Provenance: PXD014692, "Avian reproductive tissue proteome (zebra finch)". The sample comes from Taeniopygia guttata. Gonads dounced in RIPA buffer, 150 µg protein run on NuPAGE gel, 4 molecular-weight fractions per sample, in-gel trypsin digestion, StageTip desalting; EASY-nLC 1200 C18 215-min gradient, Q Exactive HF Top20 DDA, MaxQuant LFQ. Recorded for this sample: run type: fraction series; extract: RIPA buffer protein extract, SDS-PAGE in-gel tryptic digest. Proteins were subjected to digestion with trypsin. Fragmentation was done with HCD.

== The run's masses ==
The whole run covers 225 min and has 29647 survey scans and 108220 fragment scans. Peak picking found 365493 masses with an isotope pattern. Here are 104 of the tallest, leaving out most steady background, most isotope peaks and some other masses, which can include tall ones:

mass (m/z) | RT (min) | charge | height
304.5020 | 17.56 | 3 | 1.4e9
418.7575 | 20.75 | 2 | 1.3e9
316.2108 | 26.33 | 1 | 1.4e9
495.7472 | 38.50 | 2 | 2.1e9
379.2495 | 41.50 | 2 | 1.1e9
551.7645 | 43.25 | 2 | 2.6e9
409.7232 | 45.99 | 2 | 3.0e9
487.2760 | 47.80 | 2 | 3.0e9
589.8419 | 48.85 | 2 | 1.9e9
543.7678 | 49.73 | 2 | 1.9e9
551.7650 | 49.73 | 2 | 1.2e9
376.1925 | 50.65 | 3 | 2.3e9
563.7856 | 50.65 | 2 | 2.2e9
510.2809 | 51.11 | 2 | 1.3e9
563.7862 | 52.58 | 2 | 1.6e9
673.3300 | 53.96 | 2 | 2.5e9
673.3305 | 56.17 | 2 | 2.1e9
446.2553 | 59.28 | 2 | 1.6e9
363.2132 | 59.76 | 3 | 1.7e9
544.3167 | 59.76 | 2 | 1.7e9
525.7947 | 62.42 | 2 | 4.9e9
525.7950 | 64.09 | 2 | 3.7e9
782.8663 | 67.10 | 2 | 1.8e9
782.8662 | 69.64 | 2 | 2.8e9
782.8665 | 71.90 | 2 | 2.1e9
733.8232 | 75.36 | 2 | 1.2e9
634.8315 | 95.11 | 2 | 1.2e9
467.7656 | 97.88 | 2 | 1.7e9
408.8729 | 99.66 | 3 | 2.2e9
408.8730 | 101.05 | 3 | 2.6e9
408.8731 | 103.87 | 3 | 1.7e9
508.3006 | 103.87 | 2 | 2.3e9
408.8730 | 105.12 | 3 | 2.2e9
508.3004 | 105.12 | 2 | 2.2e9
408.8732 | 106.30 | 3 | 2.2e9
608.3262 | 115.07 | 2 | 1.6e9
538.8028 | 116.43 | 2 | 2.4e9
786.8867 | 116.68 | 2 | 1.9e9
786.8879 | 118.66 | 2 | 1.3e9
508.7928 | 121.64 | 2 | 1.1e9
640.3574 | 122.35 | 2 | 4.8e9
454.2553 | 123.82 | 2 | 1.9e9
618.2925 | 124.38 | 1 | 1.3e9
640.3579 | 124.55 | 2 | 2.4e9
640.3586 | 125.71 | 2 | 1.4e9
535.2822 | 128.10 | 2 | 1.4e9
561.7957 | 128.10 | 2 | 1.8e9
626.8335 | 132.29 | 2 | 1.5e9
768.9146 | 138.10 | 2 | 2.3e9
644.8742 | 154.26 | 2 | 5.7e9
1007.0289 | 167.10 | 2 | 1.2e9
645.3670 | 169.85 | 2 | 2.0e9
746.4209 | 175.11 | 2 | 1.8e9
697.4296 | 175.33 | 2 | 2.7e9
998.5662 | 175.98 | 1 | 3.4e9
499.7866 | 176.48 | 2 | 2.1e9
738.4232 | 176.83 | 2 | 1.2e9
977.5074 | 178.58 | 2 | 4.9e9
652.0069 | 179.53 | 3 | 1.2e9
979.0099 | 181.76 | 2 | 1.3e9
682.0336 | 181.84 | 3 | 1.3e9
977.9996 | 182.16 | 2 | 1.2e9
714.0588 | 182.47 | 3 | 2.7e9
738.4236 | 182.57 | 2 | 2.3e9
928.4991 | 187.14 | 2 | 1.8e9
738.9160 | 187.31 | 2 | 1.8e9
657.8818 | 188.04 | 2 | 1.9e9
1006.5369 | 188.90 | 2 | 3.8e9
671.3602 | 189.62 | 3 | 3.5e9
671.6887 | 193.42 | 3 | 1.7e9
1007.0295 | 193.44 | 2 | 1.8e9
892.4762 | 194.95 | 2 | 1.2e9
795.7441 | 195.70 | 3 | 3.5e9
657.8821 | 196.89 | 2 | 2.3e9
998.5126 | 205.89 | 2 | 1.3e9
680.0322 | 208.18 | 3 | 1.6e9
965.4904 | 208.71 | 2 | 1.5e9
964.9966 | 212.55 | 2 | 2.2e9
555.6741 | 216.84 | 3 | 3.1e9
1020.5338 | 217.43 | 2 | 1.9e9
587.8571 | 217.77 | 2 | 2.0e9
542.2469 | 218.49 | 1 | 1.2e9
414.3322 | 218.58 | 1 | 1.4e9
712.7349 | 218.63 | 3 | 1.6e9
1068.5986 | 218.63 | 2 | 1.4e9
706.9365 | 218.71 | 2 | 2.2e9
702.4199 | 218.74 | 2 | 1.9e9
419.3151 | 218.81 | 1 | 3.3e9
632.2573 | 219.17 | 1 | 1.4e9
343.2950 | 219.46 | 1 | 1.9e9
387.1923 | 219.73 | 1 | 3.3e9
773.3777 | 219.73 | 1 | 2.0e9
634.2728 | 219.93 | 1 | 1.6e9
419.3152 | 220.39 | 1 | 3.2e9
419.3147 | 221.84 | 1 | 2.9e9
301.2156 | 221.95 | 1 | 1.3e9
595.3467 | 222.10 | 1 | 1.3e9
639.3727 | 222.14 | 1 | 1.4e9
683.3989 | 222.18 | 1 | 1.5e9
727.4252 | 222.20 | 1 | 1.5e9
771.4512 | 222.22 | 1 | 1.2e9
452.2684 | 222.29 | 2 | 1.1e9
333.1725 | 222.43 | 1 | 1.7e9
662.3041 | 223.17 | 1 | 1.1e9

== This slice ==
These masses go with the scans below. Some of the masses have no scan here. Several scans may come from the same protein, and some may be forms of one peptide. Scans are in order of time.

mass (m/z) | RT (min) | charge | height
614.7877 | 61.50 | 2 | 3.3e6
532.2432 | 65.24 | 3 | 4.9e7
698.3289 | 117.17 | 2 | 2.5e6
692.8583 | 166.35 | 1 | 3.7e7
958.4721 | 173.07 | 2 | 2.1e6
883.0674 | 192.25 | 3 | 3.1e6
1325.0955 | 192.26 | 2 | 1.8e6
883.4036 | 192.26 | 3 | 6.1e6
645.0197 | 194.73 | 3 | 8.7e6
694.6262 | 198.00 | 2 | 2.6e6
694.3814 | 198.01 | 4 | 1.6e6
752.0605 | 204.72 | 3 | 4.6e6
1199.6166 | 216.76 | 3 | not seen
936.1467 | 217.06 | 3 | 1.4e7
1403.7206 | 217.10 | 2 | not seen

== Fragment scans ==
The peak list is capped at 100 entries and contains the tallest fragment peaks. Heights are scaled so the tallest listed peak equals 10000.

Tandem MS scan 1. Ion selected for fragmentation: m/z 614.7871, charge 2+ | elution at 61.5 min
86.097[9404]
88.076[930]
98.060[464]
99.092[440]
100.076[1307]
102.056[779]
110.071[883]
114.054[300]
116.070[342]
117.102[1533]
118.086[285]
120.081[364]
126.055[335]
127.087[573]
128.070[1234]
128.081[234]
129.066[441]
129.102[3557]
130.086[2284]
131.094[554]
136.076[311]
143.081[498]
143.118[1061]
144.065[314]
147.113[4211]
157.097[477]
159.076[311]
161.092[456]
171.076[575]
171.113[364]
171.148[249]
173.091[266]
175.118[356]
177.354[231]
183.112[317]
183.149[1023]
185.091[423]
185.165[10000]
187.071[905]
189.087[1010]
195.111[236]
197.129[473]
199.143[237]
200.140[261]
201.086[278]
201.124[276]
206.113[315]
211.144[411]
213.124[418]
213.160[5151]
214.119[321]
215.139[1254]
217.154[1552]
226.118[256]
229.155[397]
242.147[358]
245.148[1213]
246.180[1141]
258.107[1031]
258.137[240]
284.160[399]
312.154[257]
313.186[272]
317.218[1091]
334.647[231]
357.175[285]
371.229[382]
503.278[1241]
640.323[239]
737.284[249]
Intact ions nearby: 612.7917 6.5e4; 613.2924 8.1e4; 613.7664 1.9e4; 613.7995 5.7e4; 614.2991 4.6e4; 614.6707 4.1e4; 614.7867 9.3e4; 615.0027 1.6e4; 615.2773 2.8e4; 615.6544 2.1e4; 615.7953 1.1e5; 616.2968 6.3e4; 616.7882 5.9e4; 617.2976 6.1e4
Identified fragments: no assignments
Best candidate: unassigned

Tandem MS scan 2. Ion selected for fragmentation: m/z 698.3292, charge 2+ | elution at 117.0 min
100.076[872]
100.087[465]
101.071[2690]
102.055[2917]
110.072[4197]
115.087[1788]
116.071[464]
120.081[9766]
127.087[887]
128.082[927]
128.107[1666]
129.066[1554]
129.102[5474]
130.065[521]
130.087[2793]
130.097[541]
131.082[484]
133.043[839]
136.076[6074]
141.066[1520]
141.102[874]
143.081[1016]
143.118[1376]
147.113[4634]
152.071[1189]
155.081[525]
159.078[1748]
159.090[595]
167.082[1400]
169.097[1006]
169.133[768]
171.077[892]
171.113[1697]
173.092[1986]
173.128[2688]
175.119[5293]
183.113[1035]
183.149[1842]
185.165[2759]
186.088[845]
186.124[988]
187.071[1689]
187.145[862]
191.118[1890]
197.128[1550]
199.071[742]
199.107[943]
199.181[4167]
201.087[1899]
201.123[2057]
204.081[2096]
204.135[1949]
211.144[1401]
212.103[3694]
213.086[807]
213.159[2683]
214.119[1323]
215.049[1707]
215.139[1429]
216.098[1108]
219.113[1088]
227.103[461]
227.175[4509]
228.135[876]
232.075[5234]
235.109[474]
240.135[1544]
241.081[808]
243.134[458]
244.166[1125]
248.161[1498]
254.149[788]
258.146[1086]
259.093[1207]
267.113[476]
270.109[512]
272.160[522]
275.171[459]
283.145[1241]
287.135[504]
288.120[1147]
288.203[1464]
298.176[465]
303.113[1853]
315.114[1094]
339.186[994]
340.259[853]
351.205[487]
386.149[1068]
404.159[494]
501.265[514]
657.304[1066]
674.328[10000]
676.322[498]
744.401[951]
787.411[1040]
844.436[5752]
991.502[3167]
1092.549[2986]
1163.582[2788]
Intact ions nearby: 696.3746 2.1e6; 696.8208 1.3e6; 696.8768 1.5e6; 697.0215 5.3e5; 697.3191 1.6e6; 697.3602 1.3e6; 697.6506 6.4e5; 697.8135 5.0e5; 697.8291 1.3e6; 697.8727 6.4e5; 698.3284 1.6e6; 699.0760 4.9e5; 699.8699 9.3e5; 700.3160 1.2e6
Identified fragments: 175.119 is y1+ +R; 288.203 is y2+ +L; 674.328 is y5+ +PC[Carbamidomethyl]E; 787.411 is y6+ +I; 844.436 is y7+ +G; 991.502 is y8+ +F; 1092.549 is y9+ +T; 1163.582 is y10+ +A; 232.075 is b2+ +AC[Carbamidomethyl]; 303.113 is b3+ +A; 404.159 is b4+ +T; 657.304 is y5-NH3+; 386.149 is b4-H2O+; 204.081 is a2+; 102.055 is immonium E; 120.081 is immonium F; 133.043 is immonium C(cam)
Best candidate: AC[Carbamidomethyl]ATFGIPC[Carbamidomethyl]ELR isolated at M+1
How sure: very strong
Protein: PurE domain-containing protein (PAICS, A0A674GL83)

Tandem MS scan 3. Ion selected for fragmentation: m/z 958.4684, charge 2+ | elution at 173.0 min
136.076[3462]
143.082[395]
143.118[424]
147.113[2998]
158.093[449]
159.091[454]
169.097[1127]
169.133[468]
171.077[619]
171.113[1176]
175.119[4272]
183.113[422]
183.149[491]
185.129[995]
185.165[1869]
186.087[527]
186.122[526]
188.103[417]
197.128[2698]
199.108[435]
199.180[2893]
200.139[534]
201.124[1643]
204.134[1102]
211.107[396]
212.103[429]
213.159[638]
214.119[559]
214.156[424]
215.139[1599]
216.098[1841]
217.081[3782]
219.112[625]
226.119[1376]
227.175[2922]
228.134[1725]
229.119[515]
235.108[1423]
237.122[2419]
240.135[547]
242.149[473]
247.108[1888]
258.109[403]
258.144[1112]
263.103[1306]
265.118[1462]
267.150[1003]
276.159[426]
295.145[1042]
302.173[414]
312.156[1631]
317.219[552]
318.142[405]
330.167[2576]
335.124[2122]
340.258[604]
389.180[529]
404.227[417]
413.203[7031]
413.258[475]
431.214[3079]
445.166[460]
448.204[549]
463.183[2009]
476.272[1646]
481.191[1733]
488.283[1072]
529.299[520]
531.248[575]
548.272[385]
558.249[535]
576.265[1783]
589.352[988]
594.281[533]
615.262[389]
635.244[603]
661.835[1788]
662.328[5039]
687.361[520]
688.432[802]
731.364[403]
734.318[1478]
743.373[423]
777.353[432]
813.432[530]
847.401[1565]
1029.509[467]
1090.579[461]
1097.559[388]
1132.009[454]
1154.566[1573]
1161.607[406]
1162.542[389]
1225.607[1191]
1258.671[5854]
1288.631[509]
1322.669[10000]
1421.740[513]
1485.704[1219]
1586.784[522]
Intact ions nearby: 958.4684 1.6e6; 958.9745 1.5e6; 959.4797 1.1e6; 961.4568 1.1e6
Identified fragments: 147.113 is y1+ +K; 276.159 is y2+ +E; 476.272 is y4+ +SI; 589.352 is y5+ +I; 688.432 is y6+ +V; 1097.559 is y9+ +FM[Oxidation]D; 1154.566 is y10+ +G; 1225.607 is y11+ +A; 1322.669 is y12+ +P; 661.835 is y12++; 1485.704 is y13+ +Y; 743.373 is y13++; 1586.784 is y14+ +T; 217.081 is b2+ +TD; 330.167 is b3+ +I; 431.214 is b4+ +T; 594.281 is b5+ +Y; 258.144 is y2-H2O+; 1090.579 is y10-CH4SO+; 1258.671 is y12-CH4SO+; 1421.740 is y13-CH4SO+; 312.156 is b3-H2O+; 413.203 is b4-H2O+; 576.265 is b5-H2O+; 302.173 is a3+; 226.119 is internal PAG; 389.180 is internal YPAG; 136.076 is immonium Y
Best candidate: TDITYPAGFM[Oxidation]DVISIEK
How sure: very strong
Protein: 40S ribosomal protein S4 (RPS4X, B5FXF0)

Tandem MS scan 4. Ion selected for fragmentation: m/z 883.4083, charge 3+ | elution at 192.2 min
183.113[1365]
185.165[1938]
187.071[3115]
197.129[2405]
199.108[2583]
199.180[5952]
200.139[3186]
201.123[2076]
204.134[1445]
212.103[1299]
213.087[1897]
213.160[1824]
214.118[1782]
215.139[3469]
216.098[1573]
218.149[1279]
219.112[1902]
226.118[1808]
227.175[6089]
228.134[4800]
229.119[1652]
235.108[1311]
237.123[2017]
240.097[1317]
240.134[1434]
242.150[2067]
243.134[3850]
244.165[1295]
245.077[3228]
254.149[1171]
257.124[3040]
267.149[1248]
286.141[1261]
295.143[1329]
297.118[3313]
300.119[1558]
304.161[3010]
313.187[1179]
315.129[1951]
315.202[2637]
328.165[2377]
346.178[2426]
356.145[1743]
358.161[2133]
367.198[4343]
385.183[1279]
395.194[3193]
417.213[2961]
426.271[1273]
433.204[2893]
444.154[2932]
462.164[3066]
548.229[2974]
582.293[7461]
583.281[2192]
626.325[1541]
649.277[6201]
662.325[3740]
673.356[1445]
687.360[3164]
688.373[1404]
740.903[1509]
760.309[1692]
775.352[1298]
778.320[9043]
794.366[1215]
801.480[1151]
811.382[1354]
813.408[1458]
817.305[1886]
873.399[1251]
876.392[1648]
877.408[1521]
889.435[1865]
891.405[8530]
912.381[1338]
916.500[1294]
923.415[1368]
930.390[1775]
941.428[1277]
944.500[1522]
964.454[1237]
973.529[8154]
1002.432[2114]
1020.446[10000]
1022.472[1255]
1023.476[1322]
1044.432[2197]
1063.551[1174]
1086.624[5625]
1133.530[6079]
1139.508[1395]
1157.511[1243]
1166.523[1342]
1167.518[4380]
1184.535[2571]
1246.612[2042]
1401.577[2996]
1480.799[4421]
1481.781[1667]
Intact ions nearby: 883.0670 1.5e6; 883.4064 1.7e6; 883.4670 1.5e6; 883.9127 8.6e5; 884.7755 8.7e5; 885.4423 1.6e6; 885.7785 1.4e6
Identified fragments: 304.161 is y2+ +ER; 433.204 is y3+ +E; 548.229 is y4+ +D; 649.277 is y5+ +T; 778.320 is y6+ +E; 891.405 is y7+ +L; 1020.446 is y8+ +E; 1133.530 is y9+ +L; 1246.612 is y10+ +L; 187.071 is b2+ +EG; 315.129 is b3+ +Q; 462.164 is b4+ +M[Oxidation]; 817.305 is b7+ +PEE; 930.390 is b8+ +L; 1044.432 is b9+ +N; 1157.511 is b10+ +L; 1401.577 is b12+ +DE; 760.309 is y6-H2O+; 873.399 is y7-H2O+; 1002.432 is y8-H2O+; 297.118 is b3-H2O+; 444.154 is b4-H2O+; 912.381 is b8-H2O+; 1139.508 is b10-H2O+; 356.145 is internal PEE; 358.161 is internal LDE
Best candidate: EGQM[Oxidation]PEELNLDELLELETDEER isolated at M+1
How sure: very strong
Protein: Protein phosphatase 1 regulatory subunit 14A (A0A674G936)

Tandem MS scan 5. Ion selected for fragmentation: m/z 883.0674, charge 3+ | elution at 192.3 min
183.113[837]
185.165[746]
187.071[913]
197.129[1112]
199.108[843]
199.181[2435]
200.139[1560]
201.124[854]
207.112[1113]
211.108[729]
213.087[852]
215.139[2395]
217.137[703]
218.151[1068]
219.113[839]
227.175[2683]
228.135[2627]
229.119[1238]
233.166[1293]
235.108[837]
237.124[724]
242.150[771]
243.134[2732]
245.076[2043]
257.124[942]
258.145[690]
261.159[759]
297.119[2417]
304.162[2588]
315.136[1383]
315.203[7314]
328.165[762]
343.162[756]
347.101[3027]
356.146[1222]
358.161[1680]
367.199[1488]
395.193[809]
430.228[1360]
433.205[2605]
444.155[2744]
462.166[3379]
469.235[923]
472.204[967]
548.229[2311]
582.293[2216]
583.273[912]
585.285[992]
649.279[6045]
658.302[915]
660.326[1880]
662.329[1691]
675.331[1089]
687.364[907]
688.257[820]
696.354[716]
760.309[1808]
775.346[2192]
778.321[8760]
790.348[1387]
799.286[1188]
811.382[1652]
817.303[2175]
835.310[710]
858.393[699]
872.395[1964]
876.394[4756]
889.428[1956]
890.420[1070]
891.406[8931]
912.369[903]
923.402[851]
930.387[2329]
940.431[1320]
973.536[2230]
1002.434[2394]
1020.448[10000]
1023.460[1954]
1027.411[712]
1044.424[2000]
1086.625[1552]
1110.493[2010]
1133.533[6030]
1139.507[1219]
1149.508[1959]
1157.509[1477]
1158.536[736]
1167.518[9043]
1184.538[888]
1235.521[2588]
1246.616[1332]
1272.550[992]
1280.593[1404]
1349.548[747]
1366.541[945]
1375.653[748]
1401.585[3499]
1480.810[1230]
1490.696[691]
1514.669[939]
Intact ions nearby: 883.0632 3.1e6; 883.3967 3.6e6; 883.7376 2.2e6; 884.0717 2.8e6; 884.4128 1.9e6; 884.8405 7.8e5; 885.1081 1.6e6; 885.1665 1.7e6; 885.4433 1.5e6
Identified fragments: 304.162 is y2+ +ER; 433.205 is y3+ +E; 548.229 is y4+ +D; 649.279 is y5+ +T; 778.321 is y6+ +E; 891.406 is y7+ +L; 1020.448 is y8+ +E; 1133.533 is y9+ +L; 1246.616 is y10+ +L; 1375.653 is y11+ +E; 1490.696 is y12+ +D; 187.071 is b2+ +EG; 462.166 is b4+ +QM[Oxidation]; 688.257 is b6+ +PE; 817.303 is b7+ +E; 930.387 is b8+ +L; 1044.424 is b9+ +N; 1157.509 is b10+ +L; 1272.550 is b11+ +D; 1401.585 is b12+ +E; 1514.669 is b13+ +L; 760.309 is y6-H2O+; 1002.434 is y8-H2O+; 1158.536 is y19-NH3++; 297.119 is b3-H2O+; 444.155 is b4-H2O+; 799.286 is b7-H2O+; 912.369 is b8-H2O+; 1027.411 is b9-NH3+; 1139.507 is b10-H2O+; 199.181 is internal LL-CO; 200.139 is internal LN-CO; 201.124 is internal LD-CO; 215.139 is internal EL-CO; 227.175 is internal LL; 228.135 is internal LN; 229.119 is internal LD; 243.134 is internal EL; 245.076 is internal DE; 343.162 is internal NLD; 356.146 is internal PEE; 358.161 is internal LDE; 472.204 is internal NLDE; 583.273 is internal PEELN; 696.354 is internal PEELNL
Best candidate: EGQM[Oxidation]PEELNLDELLELETDEER
How sure: very strong
Protein: Protein phosphatase 1 regulatory subunit 14A (A0A674G936)
Looks chimeric with: LFNNWDVC[Carbamidomethyl]ADMIGSFTDTEDPAK/3 at m/z 882.72, with 218.151 is y2+; 261.159 is b2+; 315.203 is y3+; 430.228 is y4+; 775.346 is y7+; 790.348 is b6+; 876.394 is y8+; 1023.460 is y9+; 1110.493 is y10+; 1167.518 is y11+; 1235.521 is b10+; 1280.593 is y12+

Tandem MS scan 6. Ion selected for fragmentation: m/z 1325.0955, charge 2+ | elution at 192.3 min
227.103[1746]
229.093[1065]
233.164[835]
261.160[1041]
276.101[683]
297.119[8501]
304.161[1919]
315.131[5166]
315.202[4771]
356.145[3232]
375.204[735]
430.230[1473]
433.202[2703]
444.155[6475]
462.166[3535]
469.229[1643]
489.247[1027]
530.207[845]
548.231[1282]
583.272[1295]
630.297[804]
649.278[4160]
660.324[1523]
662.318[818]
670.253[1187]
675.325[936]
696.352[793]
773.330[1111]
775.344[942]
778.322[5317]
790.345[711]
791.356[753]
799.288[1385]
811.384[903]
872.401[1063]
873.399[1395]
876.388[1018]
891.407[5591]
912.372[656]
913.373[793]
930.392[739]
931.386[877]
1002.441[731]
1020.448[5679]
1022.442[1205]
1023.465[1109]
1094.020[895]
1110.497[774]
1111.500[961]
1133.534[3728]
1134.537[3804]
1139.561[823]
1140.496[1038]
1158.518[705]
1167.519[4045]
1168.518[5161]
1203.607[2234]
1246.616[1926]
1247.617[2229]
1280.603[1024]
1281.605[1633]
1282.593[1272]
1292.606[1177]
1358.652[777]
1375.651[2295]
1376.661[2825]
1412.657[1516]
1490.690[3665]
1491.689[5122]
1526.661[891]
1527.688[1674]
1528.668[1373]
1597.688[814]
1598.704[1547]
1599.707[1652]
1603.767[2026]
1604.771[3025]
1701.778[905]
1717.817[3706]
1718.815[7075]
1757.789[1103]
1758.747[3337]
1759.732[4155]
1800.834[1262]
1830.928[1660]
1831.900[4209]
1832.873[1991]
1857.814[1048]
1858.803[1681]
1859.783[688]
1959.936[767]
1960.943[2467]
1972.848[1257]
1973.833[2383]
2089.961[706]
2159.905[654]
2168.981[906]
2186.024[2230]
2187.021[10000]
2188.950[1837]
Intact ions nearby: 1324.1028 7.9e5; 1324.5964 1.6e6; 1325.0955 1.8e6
Identified fragments: 304.161 is y2+ +ER; 433.202 is y3+ +E; 548.231 is y4+ +D; 649.278 is y5+ +T; 778.322 is y6+ +E; 891.407 is y7+ +L; 1020.448 is y8+ +E; 1133.534 is y9+ +L; 1246.616 is y10+ +L; 1375.651 is y11+ +E; 1490.690 is y12+ +D; 1603.767 is y13+ +L; 1718.815 is y14+ +N[Deamidated]; 1831.900 is y15+ +L; 1960.943 is y16+ +E; 2089.961 is y17+ +E; 2187.021 is y18+ +P; 1094.020 is y18++; 1167.519 is y19++ +M[Oxidation]; 315.131 is b3+ +EGQ; 462.166 is b4+ +M[Oxidation]; 930.392 is b8+; 1158.518 is b10+ +N[Deamidated]L; 1757.789 is b15+; 873.399 is y7-H2O+; 1002.441 is y8-H2O+; 1358.652 is y11-NH3+; 1701.778 is y14-NH3+; 2168.981 is y18-H2O+; 297.119 is b3-H2O+; 444.155 is b4-H2O+; 670.253 is b6-H2O+; 799.288 is b7-H2O+; 912.372 is b8-H2O+; 913.373 is b8-NH3+; 1140.496 is b10-H2O+; 227.103 is internal PE; 276.101 is internal QM[Oxidation]; 356.145 is internal PEE; 469.229 is internal PEEL; 1134.537 is y9+ 13C; 1247.617 is y10+ 13C; 1376.661 is y11+ 13C; 1491.689 is y12+ 13C; 1604.771 is y13+ 13C
Best candidate: EGQM[Oxidation]PEELN[Deamidated]LDELLELETDEER isolated at M+1
How sure: strong
Protein: Protein phosphatase 1 regulatory subunit 14A (A0A674G936)

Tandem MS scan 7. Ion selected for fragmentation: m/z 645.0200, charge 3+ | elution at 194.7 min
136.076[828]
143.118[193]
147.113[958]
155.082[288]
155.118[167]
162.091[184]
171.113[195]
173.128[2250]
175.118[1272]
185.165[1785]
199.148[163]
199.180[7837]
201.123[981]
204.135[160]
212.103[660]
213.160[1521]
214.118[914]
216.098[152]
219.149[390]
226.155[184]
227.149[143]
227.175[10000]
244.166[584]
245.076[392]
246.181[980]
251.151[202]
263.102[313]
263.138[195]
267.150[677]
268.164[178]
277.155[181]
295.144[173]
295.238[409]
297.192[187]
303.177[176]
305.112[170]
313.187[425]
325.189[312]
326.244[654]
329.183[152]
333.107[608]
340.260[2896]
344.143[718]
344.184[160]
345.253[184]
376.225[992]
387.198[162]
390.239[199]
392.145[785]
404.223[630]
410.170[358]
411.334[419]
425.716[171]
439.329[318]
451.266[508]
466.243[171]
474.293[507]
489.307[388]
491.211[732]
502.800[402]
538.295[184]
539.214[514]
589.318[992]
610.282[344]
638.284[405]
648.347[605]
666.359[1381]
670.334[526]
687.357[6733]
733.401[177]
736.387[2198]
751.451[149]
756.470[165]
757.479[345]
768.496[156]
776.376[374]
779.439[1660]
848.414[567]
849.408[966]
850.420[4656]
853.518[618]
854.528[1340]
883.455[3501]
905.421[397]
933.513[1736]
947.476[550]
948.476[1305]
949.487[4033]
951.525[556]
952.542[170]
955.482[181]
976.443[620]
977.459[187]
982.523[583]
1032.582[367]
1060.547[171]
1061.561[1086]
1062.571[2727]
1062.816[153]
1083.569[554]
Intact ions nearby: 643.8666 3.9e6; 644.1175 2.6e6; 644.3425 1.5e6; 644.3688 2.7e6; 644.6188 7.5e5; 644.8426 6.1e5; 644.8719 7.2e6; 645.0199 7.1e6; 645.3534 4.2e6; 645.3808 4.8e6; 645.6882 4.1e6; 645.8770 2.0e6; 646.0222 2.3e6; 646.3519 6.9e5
Identified fragments: 147.113 is y1+ +K; 246.181 is y2+ +V; 345.253 is y3+ +V; 173.128 is y3++; 474.293 is y4+ +E; 589.318 is y5+ +D; 736.387 is y6+ +F; 883.455 is y7+ +F; 982.523 is y8+ +V; 1083.569 is y9+ +T; 201.123 is b2+ +SL; 451.266 is b4+ +LH; 538.295 is b5+ +S; 666.359 is b6+ +Q; 779.439 is b7+ +L; 951.525 is b9+ +AT; 648.347 is b6-H2O+; 933.513 is b9-H2O+; 1032.582 is b10-H2O+; 751.451 is a7+; 313.187 is internal QLA; 329.183 is internal SQL; 344.143 is internal DEV; 392.145 is internal FDE; 410.170 is internal FFD; 466.243 is internal LHSQ; 491.211 is internal FDEV; 539.214 is internal FFDE
Best candidate: SLLHSQLATVFFDEVVK
How sure: very strong
Protein: Coenzyme Q-binding protein COQ10 START domain-containing protein (COQ10A, A0A674H398)

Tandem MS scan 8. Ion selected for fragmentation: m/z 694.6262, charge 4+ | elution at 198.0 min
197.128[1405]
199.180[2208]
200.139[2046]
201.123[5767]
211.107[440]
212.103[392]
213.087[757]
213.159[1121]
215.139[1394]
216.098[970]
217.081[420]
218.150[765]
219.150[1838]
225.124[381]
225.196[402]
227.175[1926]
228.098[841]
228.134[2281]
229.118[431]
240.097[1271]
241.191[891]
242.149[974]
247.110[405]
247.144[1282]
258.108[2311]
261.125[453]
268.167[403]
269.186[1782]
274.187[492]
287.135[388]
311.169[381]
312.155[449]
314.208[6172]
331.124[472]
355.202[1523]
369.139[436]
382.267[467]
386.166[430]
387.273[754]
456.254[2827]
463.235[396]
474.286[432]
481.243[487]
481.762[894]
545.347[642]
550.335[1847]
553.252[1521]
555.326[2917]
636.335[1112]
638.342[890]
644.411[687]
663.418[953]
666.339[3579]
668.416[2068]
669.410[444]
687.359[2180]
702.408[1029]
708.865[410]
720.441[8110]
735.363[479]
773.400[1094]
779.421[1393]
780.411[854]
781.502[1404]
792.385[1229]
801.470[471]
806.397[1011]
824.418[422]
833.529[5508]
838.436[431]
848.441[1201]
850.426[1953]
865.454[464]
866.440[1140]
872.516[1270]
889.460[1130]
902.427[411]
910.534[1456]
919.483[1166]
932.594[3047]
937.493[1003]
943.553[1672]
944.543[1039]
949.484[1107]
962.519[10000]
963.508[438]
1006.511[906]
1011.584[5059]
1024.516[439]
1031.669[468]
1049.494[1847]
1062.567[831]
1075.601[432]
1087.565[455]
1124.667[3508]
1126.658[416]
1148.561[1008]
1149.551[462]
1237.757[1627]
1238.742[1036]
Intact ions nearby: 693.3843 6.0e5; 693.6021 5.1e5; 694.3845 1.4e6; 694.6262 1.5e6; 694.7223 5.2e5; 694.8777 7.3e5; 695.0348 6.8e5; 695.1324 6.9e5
Identified fragments: 218.150 is y2+ +AK; 355.202 is y3+ +H; 456.254 is y4+ +T; 555.326 is y5+ +V; 668.416 is y6+ +L; 781.502 is y7+ +L; 910.534 is y8+ +E; 1011.584 is y9+ +T; 1124.667 is y10+ +L; 1237.757 is y11+ +L; 228.134 is b2+ +LN; 553.252 is b5+ +MHG; 666.339 is b6+ +I; 779.421 is b7+ +L; 866.440 is b8+ +S; 937.493 is b9+ +A; 1024.516 is b10+ +S; 201.123 is y2-NH3+; 211.107 is b2-NH3+; 848.441 is b8-H2O+; 919.483 is b9-H2O+; 1006.511 is b10-H2O+; 200.139 is a2+; 638.342 is a6+; 216.098 is internal SAG; 287.135 is internal ASAG; 314.208 is internal ILS; 386.166 is internal QEQ
Best candidate: LNMHGILSASAGQEQLLTELLVTHAK isolated at M+1
How sure: strong
Could also be: LNMHGILSASAGQ[Deamidated]EQLLTELLVTHAK (very weak)
The extra dalton could be deamidation or an isotope peak.
Protein: Zinc finger MYND domain-containing protein 10 (ZMYND10, H0Z2M1)

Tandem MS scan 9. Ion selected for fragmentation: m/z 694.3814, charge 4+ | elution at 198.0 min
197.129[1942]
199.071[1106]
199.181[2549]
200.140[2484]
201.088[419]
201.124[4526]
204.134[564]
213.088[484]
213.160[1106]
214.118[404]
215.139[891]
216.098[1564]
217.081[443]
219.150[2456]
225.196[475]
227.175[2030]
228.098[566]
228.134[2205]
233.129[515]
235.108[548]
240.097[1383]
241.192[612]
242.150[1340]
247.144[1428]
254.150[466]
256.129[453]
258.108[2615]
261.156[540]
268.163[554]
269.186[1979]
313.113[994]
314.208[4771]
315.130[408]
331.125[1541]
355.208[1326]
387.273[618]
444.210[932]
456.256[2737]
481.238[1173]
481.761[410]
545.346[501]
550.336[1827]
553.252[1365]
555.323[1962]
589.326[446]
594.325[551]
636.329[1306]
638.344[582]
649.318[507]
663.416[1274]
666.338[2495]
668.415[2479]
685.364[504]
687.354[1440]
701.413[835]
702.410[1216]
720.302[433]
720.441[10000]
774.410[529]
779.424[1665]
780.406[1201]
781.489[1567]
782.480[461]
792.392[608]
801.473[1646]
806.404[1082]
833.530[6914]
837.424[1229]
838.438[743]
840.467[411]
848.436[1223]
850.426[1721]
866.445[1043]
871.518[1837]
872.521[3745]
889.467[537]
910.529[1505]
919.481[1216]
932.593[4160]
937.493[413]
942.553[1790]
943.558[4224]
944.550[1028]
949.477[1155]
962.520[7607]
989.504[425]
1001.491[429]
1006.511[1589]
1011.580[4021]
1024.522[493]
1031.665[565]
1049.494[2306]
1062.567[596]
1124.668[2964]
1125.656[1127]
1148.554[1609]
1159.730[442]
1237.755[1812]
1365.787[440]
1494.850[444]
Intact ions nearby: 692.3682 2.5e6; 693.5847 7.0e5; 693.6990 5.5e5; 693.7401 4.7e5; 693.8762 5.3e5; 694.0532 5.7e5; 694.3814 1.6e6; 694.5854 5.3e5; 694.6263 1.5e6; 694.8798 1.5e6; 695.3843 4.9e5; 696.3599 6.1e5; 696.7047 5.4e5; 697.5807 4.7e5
Identified fragments: 355.208 is y3+ +HAK; 456.256 is y4+ +T; 555.323 is y5+ +V; 668.415 is y6+ +L; 781.489 is y7+ +L; 910.529 is y8+ +E; 1011.580 is y9+ +T; 1124.668 is y10+ +L; 1237.755 is y11+ +L; 1494.850 is y13+ +EQ; 840.467 is y15++ +GQ; 228.134 is b2+ +LN; 553.252 is b5+ +MHG; 666.338 is b6+ +I; 779.424 is b7+ +L; 866.445 is b8+ +S; 937.493 is b9+ +A; 1024.522 is b10+ +S; 201.124 is y2-NH3+; 649.318 is b6-NH3+; 848.436 is b8-H2O+; 919.481 is b9-H2O+; 1006.511 is b10-H2O+; 200.140 is a2+; 638.344 is a6+; 216.098 is internal SAG; 314.208 is internal ILS; 315.130 is internal GQE
Best candidate: LNMHGILSASAGQEQLLTELLVTHAK
How sure: strong
Protein: Zinc finger MYND domain-containing protein 10 (ZMYND10, H0Z2M1)

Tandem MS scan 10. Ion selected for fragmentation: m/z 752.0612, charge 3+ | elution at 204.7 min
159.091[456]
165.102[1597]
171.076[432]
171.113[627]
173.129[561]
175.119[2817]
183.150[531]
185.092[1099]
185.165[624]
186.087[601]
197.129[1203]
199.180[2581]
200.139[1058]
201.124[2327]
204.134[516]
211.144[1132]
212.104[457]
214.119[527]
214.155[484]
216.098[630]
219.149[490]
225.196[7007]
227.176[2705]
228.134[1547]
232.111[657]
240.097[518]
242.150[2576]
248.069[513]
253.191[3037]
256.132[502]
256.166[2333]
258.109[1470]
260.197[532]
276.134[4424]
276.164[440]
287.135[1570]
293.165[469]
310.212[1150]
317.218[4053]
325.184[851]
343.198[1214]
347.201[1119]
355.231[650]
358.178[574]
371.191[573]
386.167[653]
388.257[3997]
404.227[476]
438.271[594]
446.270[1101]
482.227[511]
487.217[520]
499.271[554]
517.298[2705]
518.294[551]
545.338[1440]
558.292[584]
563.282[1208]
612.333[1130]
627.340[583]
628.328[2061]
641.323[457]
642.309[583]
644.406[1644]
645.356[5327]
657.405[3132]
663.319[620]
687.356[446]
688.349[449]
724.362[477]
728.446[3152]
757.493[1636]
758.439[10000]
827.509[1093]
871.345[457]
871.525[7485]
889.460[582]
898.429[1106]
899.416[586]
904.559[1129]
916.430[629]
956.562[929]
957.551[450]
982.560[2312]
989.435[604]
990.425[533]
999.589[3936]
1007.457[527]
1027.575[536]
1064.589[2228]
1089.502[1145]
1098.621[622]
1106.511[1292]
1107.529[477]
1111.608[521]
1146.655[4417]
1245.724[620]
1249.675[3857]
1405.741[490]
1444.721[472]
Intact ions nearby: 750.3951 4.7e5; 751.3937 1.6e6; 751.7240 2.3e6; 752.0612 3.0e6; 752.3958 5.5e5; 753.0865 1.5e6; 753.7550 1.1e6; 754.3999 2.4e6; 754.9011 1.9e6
Identified fragments: 260.197 is y2+ +IK; 317.218 is y3+ +G; 388.257 is y4+ +A; 517.298 is y5+ +E; 645.356 is y6+ +Q; 758.439 is y7+ +L; 871.525 is y8+ +L; 999.589 is y9+ +Q; 1146.655 is y10+ +F; 1245.724 is y11+ +V; 1405.741 is y12+ +C[Carbamidomethyl]; 256.166 is b3+ +AAI; 343.198 is b4+ +S; 558.292 is b6+ +NT; 1007.457 is b10+; 1106.511 is b11+ +V; 627.340 is y6-H2O+; 628.328 is y6-NH3+; 982.560 is y9-NH3+; 889.460 is y16-H2O++; 325.184 is b4-H2O+; 641.323 is b7-H2O+; 642.309 is b7-NH3+; 989.435 is b10-H2O+; 990.425 is b10-NH3+; 1089.502 is b11-NH3+; 171.113 is internal GI; 173.129 is internal IS-CO; 199.180 is internal LL-CO; 201.124 is internal IS; 214.155 is internal QL-CO; 216.098 is internal NT; 227.176 is internal LL; 240.097 is internal QE-H2O; 242.150 is internal QL; 248.069 is internal SC[Carbamidomethyl]; 258.109 is internal QE; 276.134 is internal FQ; 371.191 is internal LQE; 386.167 is internal QEAG
Best candidate: AAISNTTTSC[Carbamidomethyl]VFQLLQEAGIK isolated at M+2
How sure: very strong
Protein: PurE domain-containing protein (PAICS, A0A674GL83)

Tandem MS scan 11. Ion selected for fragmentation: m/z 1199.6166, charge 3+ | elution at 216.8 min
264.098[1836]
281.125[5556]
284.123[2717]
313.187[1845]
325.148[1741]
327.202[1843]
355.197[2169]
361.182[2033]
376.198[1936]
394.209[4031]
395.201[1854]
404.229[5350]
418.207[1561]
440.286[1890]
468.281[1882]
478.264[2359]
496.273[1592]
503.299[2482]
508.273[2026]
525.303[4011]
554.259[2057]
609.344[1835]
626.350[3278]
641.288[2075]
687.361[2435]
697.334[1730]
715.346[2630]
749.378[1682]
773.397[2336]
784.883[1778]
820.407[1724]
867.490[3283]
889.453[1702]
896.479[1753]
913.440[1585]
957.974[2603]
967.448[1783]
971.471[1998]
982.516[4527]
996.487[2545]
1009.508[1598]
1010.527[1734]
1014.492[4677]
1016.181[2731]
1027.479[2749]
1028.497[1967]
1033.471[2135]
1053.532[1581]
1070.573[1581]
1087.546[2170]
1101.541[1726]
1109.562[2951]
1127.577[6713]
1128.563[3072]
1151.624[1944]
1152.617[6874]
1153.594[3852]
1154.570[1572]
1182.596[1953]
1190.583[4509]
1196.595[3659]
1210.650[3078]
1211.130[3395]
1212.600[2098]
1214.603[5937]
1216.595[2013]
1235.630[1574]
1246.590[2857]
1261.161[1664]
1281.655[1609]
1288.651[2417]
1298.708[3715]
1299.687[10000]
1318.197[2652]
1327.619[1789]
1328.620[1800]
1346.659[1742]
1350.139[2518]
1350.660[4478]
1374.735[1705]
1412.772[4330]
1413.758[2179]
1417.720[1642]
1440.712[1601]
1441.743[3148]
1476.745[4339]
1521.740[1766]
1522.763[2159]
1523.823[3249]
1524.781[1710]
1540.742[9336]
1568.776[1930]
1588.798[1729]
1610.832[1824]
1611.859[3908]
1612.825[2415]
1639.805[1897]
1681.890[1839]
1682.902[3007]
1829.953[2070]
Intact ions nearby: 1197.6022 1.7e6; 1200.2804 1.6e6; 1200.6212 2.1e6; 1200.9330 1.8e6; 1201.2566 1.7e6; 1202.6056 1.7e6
Identified fragments: 404.229 is y3+ +WAK; 503.299 is y4+ +V; 867.490 is y7+ +NHL; 982.516 is y8+ +N[Deamidated]; 1152.617 is y10+ +GL; 1299.687 is y11+ +F; 1412.772 is y12+ +I; 1611.859 is y14+ +AQ; 1682.902 is y15+ +A; 1829.953 is y16+ +F; 1235.630 is y23++; 1441.743 is y27++; 1521.740 is y28++ +C[Carbamidomethyl]; 355.197 is b4+; 468.281 is b5+ +L; 715.346 is b7+ +SC[Carbamidomethyl]; 913.440 is b9+ +PT; 1014.492 is b10+ +T; 1127.577 is b11+ +L; 1214.603 is b12+ +S; 1440.712 is b14+ +PE; 1568.776 is b16+ +GA; 1639.805 is b17+ +A; 1523.823 is y13-NH3+; 1612.825 is y30-H2O++; 697.334 is b7-H2O+; 996.487 is b10-H2O+; 1109.562 is b11-H2O+; 1196.595 is b12-H2O+; 1588.798 is b31-NH3++; 327.202 is a4+; 440.286 is a5+; 284.123 is internal PEG; 313.187 is internal AQI; 418.207 is internal AAQF; 554.259 is internal PEGAAQ
Best candidate: LPSGLSC[Carbamidomethyl]PTTLSPEGAAQFAAQIFGLN[Deamidated]NHLVWAK
How sure: strong
Could also be: LPSGLSC[Carbamidomethyl]PTTLSPEGAAQFAAQIFGLNN[Deamidated]HLVWAK (very weak)
These differ only in where the modification sits.
Protein: PurE domain-containing protein (PAICS, A0A674GL83)

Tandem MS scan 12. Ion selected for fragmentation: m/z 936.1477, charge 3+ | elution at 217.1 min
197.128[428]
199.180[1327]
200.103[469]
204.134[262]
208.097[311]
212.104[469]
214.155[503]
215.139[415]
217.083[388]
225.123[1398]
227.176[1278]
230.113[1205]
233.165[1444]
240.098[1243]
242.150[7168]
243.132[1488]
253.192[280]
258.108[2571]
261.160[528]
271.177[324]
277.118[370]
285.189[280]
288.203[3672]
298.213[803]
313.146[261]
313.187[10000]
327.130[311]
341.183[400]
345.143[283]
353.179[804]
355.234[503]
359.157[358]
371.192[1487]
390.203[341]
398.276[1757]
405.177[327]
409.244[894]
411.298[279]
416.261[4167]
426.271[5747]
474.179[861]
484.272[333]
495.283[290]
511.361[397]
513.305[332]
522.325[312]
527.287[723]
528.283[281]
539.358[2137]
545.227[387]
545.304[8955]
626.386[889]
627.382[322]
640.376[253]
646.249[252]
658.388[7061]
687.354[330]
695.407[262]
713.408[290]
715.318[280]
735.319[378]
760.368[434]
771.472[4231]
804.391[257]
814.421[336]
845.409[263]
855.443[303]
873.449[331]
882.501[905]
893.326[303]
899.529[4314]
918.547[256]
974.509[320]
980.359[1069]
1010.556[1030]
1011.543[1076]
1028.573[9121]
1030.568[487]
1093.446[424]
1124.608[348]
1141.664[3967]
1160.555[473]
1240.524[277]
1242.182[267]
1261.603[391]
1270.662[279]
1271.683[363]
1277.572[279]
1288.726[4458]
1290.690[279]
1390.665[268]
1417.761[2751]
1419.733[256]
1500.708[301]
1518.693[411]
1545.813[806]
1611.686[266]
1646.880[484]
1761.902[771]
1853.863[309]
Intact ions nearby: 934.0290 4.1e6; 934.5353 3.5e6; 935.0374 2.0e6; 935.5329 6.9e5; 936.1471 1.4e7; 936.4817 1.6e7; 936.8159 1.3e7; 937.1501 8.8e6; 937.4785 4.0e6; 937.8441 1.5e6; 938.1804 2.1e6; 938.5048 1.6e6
Identified fragments: 288.203 is y2+ +LR; 416.261 is y3+ +Q; 545.304 is y4+ +E; 658.388 is y5+ +L; 771.472 is y6+ +L; 899.529 is y7+ +Q; 1028.573 is y8+ +E; 1141.664 is y9+ +I; 1288.726 is y10+ +F; 1417.761 is y11+ +E; 1545.813 is y12+ +Q; 1646.880 is y13+ +T; 1761.902 is y14+ +D; 242.150 is b2+ +IQ; 313.187 is b3+ +A; 426.271 is b4+ +I; 539.358 is b5+ +L; 626.386 is b6+ +S; 873.449 is b8+ +SC[Carbamidomethyl]; 1160.555 is b11+ +TAD; 1261.603 is b12+ +T; 271.177 is y2-NH3+; 528.283 is y4-NH3+; 640.376 is y5-H2O+; 882.501 is y7-NH3+; 1010.556 is y8-H2O+; 1011.543 is y8-NH3+; 225.123 is b2-NH3+; 409.244 is b4-NH3+; 522.325 is b5-NH3+; 695.407 is b7-H2O+; 855.443 is b8-H2O+; 1500.708 is b14-H2O+; 214.155 is a2+; 285.189 is a3+; 398.276 is a4+; 511.361 is a5+; 199.180 is internal IL-CO; 200.103 is internal QA; 212.104 is internal TQ-H2O; 215.139 is internal IE-CO; 217.083 is internal DT; 227.176 is internal IL; 230.113 is internal TQ; 233.165 is internal FI-CO; 240.098 is internal QE-H2O; 243.132 is internal IE; 258.108 is internal QE; 261.160 is internal FI; 277.118 is internal EF; 298.213 is internal AIL; 327.130 is internal DTQ-H2O; 345.143 is internal DTQ; 353.179 is internal IEQ-H2O; 355.234 is internal QLL; 359.157 is internal TQE; 371.192 is internal IEQ; 390.203 is internal EFI; 405.177 is internal QEF; 474.179 is internal DTQE
Best candidate: IQAILSSC[Carbamidomethyl]TADTQEFIEQLLEQLR
How sure: very strong
Protein: Protein phosphatase 1 regulatory subunit 14A (A0A674G936)

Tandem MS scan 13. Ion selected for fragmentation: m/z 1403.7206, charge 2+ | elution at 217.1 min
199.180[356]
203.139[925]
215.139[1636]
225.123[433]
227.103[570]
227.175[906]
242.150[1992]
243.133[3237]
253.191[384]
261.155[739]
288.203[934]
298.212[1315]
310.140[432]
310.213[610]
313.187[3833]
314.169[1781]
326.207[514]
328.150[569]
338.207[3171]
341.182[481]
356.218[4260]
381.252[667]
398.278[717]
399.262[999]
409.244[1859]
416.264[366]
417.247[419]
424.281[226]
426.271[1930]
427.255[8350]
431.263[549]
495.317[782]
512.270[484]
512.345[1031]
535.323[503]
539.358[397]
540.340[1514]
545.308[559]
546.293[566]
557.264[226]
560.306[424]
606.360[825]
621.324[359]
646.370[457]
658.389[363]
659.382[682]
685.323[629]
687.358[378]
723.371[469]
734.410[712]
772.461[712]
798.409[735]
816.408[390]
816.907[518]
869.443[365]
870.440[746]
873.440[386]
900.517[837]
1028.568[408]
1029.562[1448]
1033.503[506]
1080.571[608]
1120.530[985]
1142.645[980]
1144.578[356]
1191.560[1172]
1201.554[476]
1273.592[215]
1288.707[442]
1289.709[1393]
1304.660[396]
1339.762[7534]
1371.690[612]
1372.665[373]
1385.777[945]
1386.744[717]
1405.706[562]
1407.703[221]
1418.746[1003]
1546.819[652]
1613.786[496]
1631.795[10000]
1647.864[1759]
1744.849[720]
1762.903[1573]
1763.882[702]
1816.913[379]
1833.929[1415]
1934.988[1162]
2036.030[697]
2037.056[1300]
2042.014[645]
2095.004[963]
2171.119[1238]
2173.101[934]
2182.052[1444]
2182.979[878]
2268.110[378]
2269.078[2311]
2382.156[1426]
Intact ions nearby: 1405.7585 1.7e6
Same neutral mass as scan 12, at another charge and at about the same time. The peaks in common include that scan's b5+, b8+, y2+, y3+, y4+, y5+, y8+ and y10+.
Identified fragments: 288.203 is y2+ +LR; 416.264 is y3+ +Q; 545.308 is y4+ +E; 658.389 is y5+ +L; 1028.568 is y8+ +EQL; 1288.707 is y10+ +FI; 2268.110 is y19+; 242.150 is b2+ +IQ; 313.187 is b3+ +A; 426.271 is b4+ +I; 539.358 is b5+ +L; 873.440 is b8+ +SSC[Carbamidomethyl]; 1744.849 is y14-NH3+; 225.123 is b2-NH3+; 409.244 is b4-NH3+; 1372.665 is b13-NH3+; 398.278 is a4+
Best candidate: IQAILSSC[Carbamidomethyl]TADTQEFIEQLLEQLR
How sure: strong
Protein: Protein phosphatase 1 regulatory subunit 14A (A0A674G936)

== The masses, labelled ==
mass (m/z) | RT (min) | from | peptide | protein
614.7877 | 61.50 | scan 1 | unassigned | -
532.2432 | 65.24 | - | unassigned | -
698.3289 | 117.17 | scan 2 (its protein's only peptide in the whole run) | AC[Carbamidomethyl]ATFGIPC[Carbamidomethyl]ELR isolated at M+1 | PAICS (rests on one peptide)
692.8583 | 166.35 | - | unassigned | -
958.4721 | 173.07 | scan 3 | TDITYPAGFM[Oxidation]DVISIEK | RPS4X
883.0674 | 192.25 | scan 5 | EGQM[Oxidation]PEELNLDELLELETDEER | Protein phosphatase 1 regulatory subunit 14A (A0A674G936)
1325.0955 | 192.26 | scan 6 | EGQM[Oxidation]PEELN[Deamidated]LDELLELETDEER isolated at M+1 | Protein phosphatase 1 regulatory subunit 14A (A0A674G936)
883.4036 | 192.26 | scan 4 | EGQM[Oxidation]PEELNLDELLELETDEER isolated at M+1 | Protein phosphatase 1 regulatory subunit 14A (A0A674G936)
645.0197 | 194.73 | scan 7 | SLLHSQLATVFFDEVVK | COQ10A
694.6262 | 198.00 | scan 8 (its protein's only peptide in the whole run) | LNMHGILSASAGQEQLLTELLVTHAK isolated at M+1 | ZMYND10 (rests on one peptide)
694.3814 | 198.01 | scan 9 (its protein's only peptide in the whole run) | LNMHGILSASAGQEQLLTELLVTHAK | ZMYND10 (rests on one peptide)
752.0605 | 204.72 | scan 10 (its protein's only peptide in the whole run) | AAISNTTTSC[Carbamidomethyl]VFQLLQEAGIK isolated at M+2 | PAICS (rests on one peptide)
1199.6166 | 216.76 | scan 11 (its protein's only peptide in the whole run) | LPSGLSC[Carbamidomethyl]PTTLSPEGAAQFAAQIFGLN[Deamidated]NHLVWAK (site uncertain) | PAICS (rests on one peptide)
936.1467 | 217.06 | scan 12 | IQAILSSC[Carbamidomethyl]TADTQEFIEQLLEQLR | Protein phosphatase 1 regulatory subunit 14A (A0A674G936)
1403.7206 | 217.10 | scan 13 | IQAILSSC[Carbamidomethyl]TADTQEFIEQLLEQLR | Protein phosphatase 1 regulatory subunit 14A (A0A674G936)

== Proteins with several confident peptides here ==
- Scans 2, 10 and 11: 3 peptides of PurE domain-containing protein (PAICS, A0A674GL83). These scans cover residues 701-721, 934-945 and 1015-1048 of its 1072 residues.
- Scans 4, 5, 6, 12 and 13: 2 peptides of Protein phosphatase 1 regulatory subunit 14A (A0A674G936). These scans cover residues 102-123 and 127-150 of its 169 residues.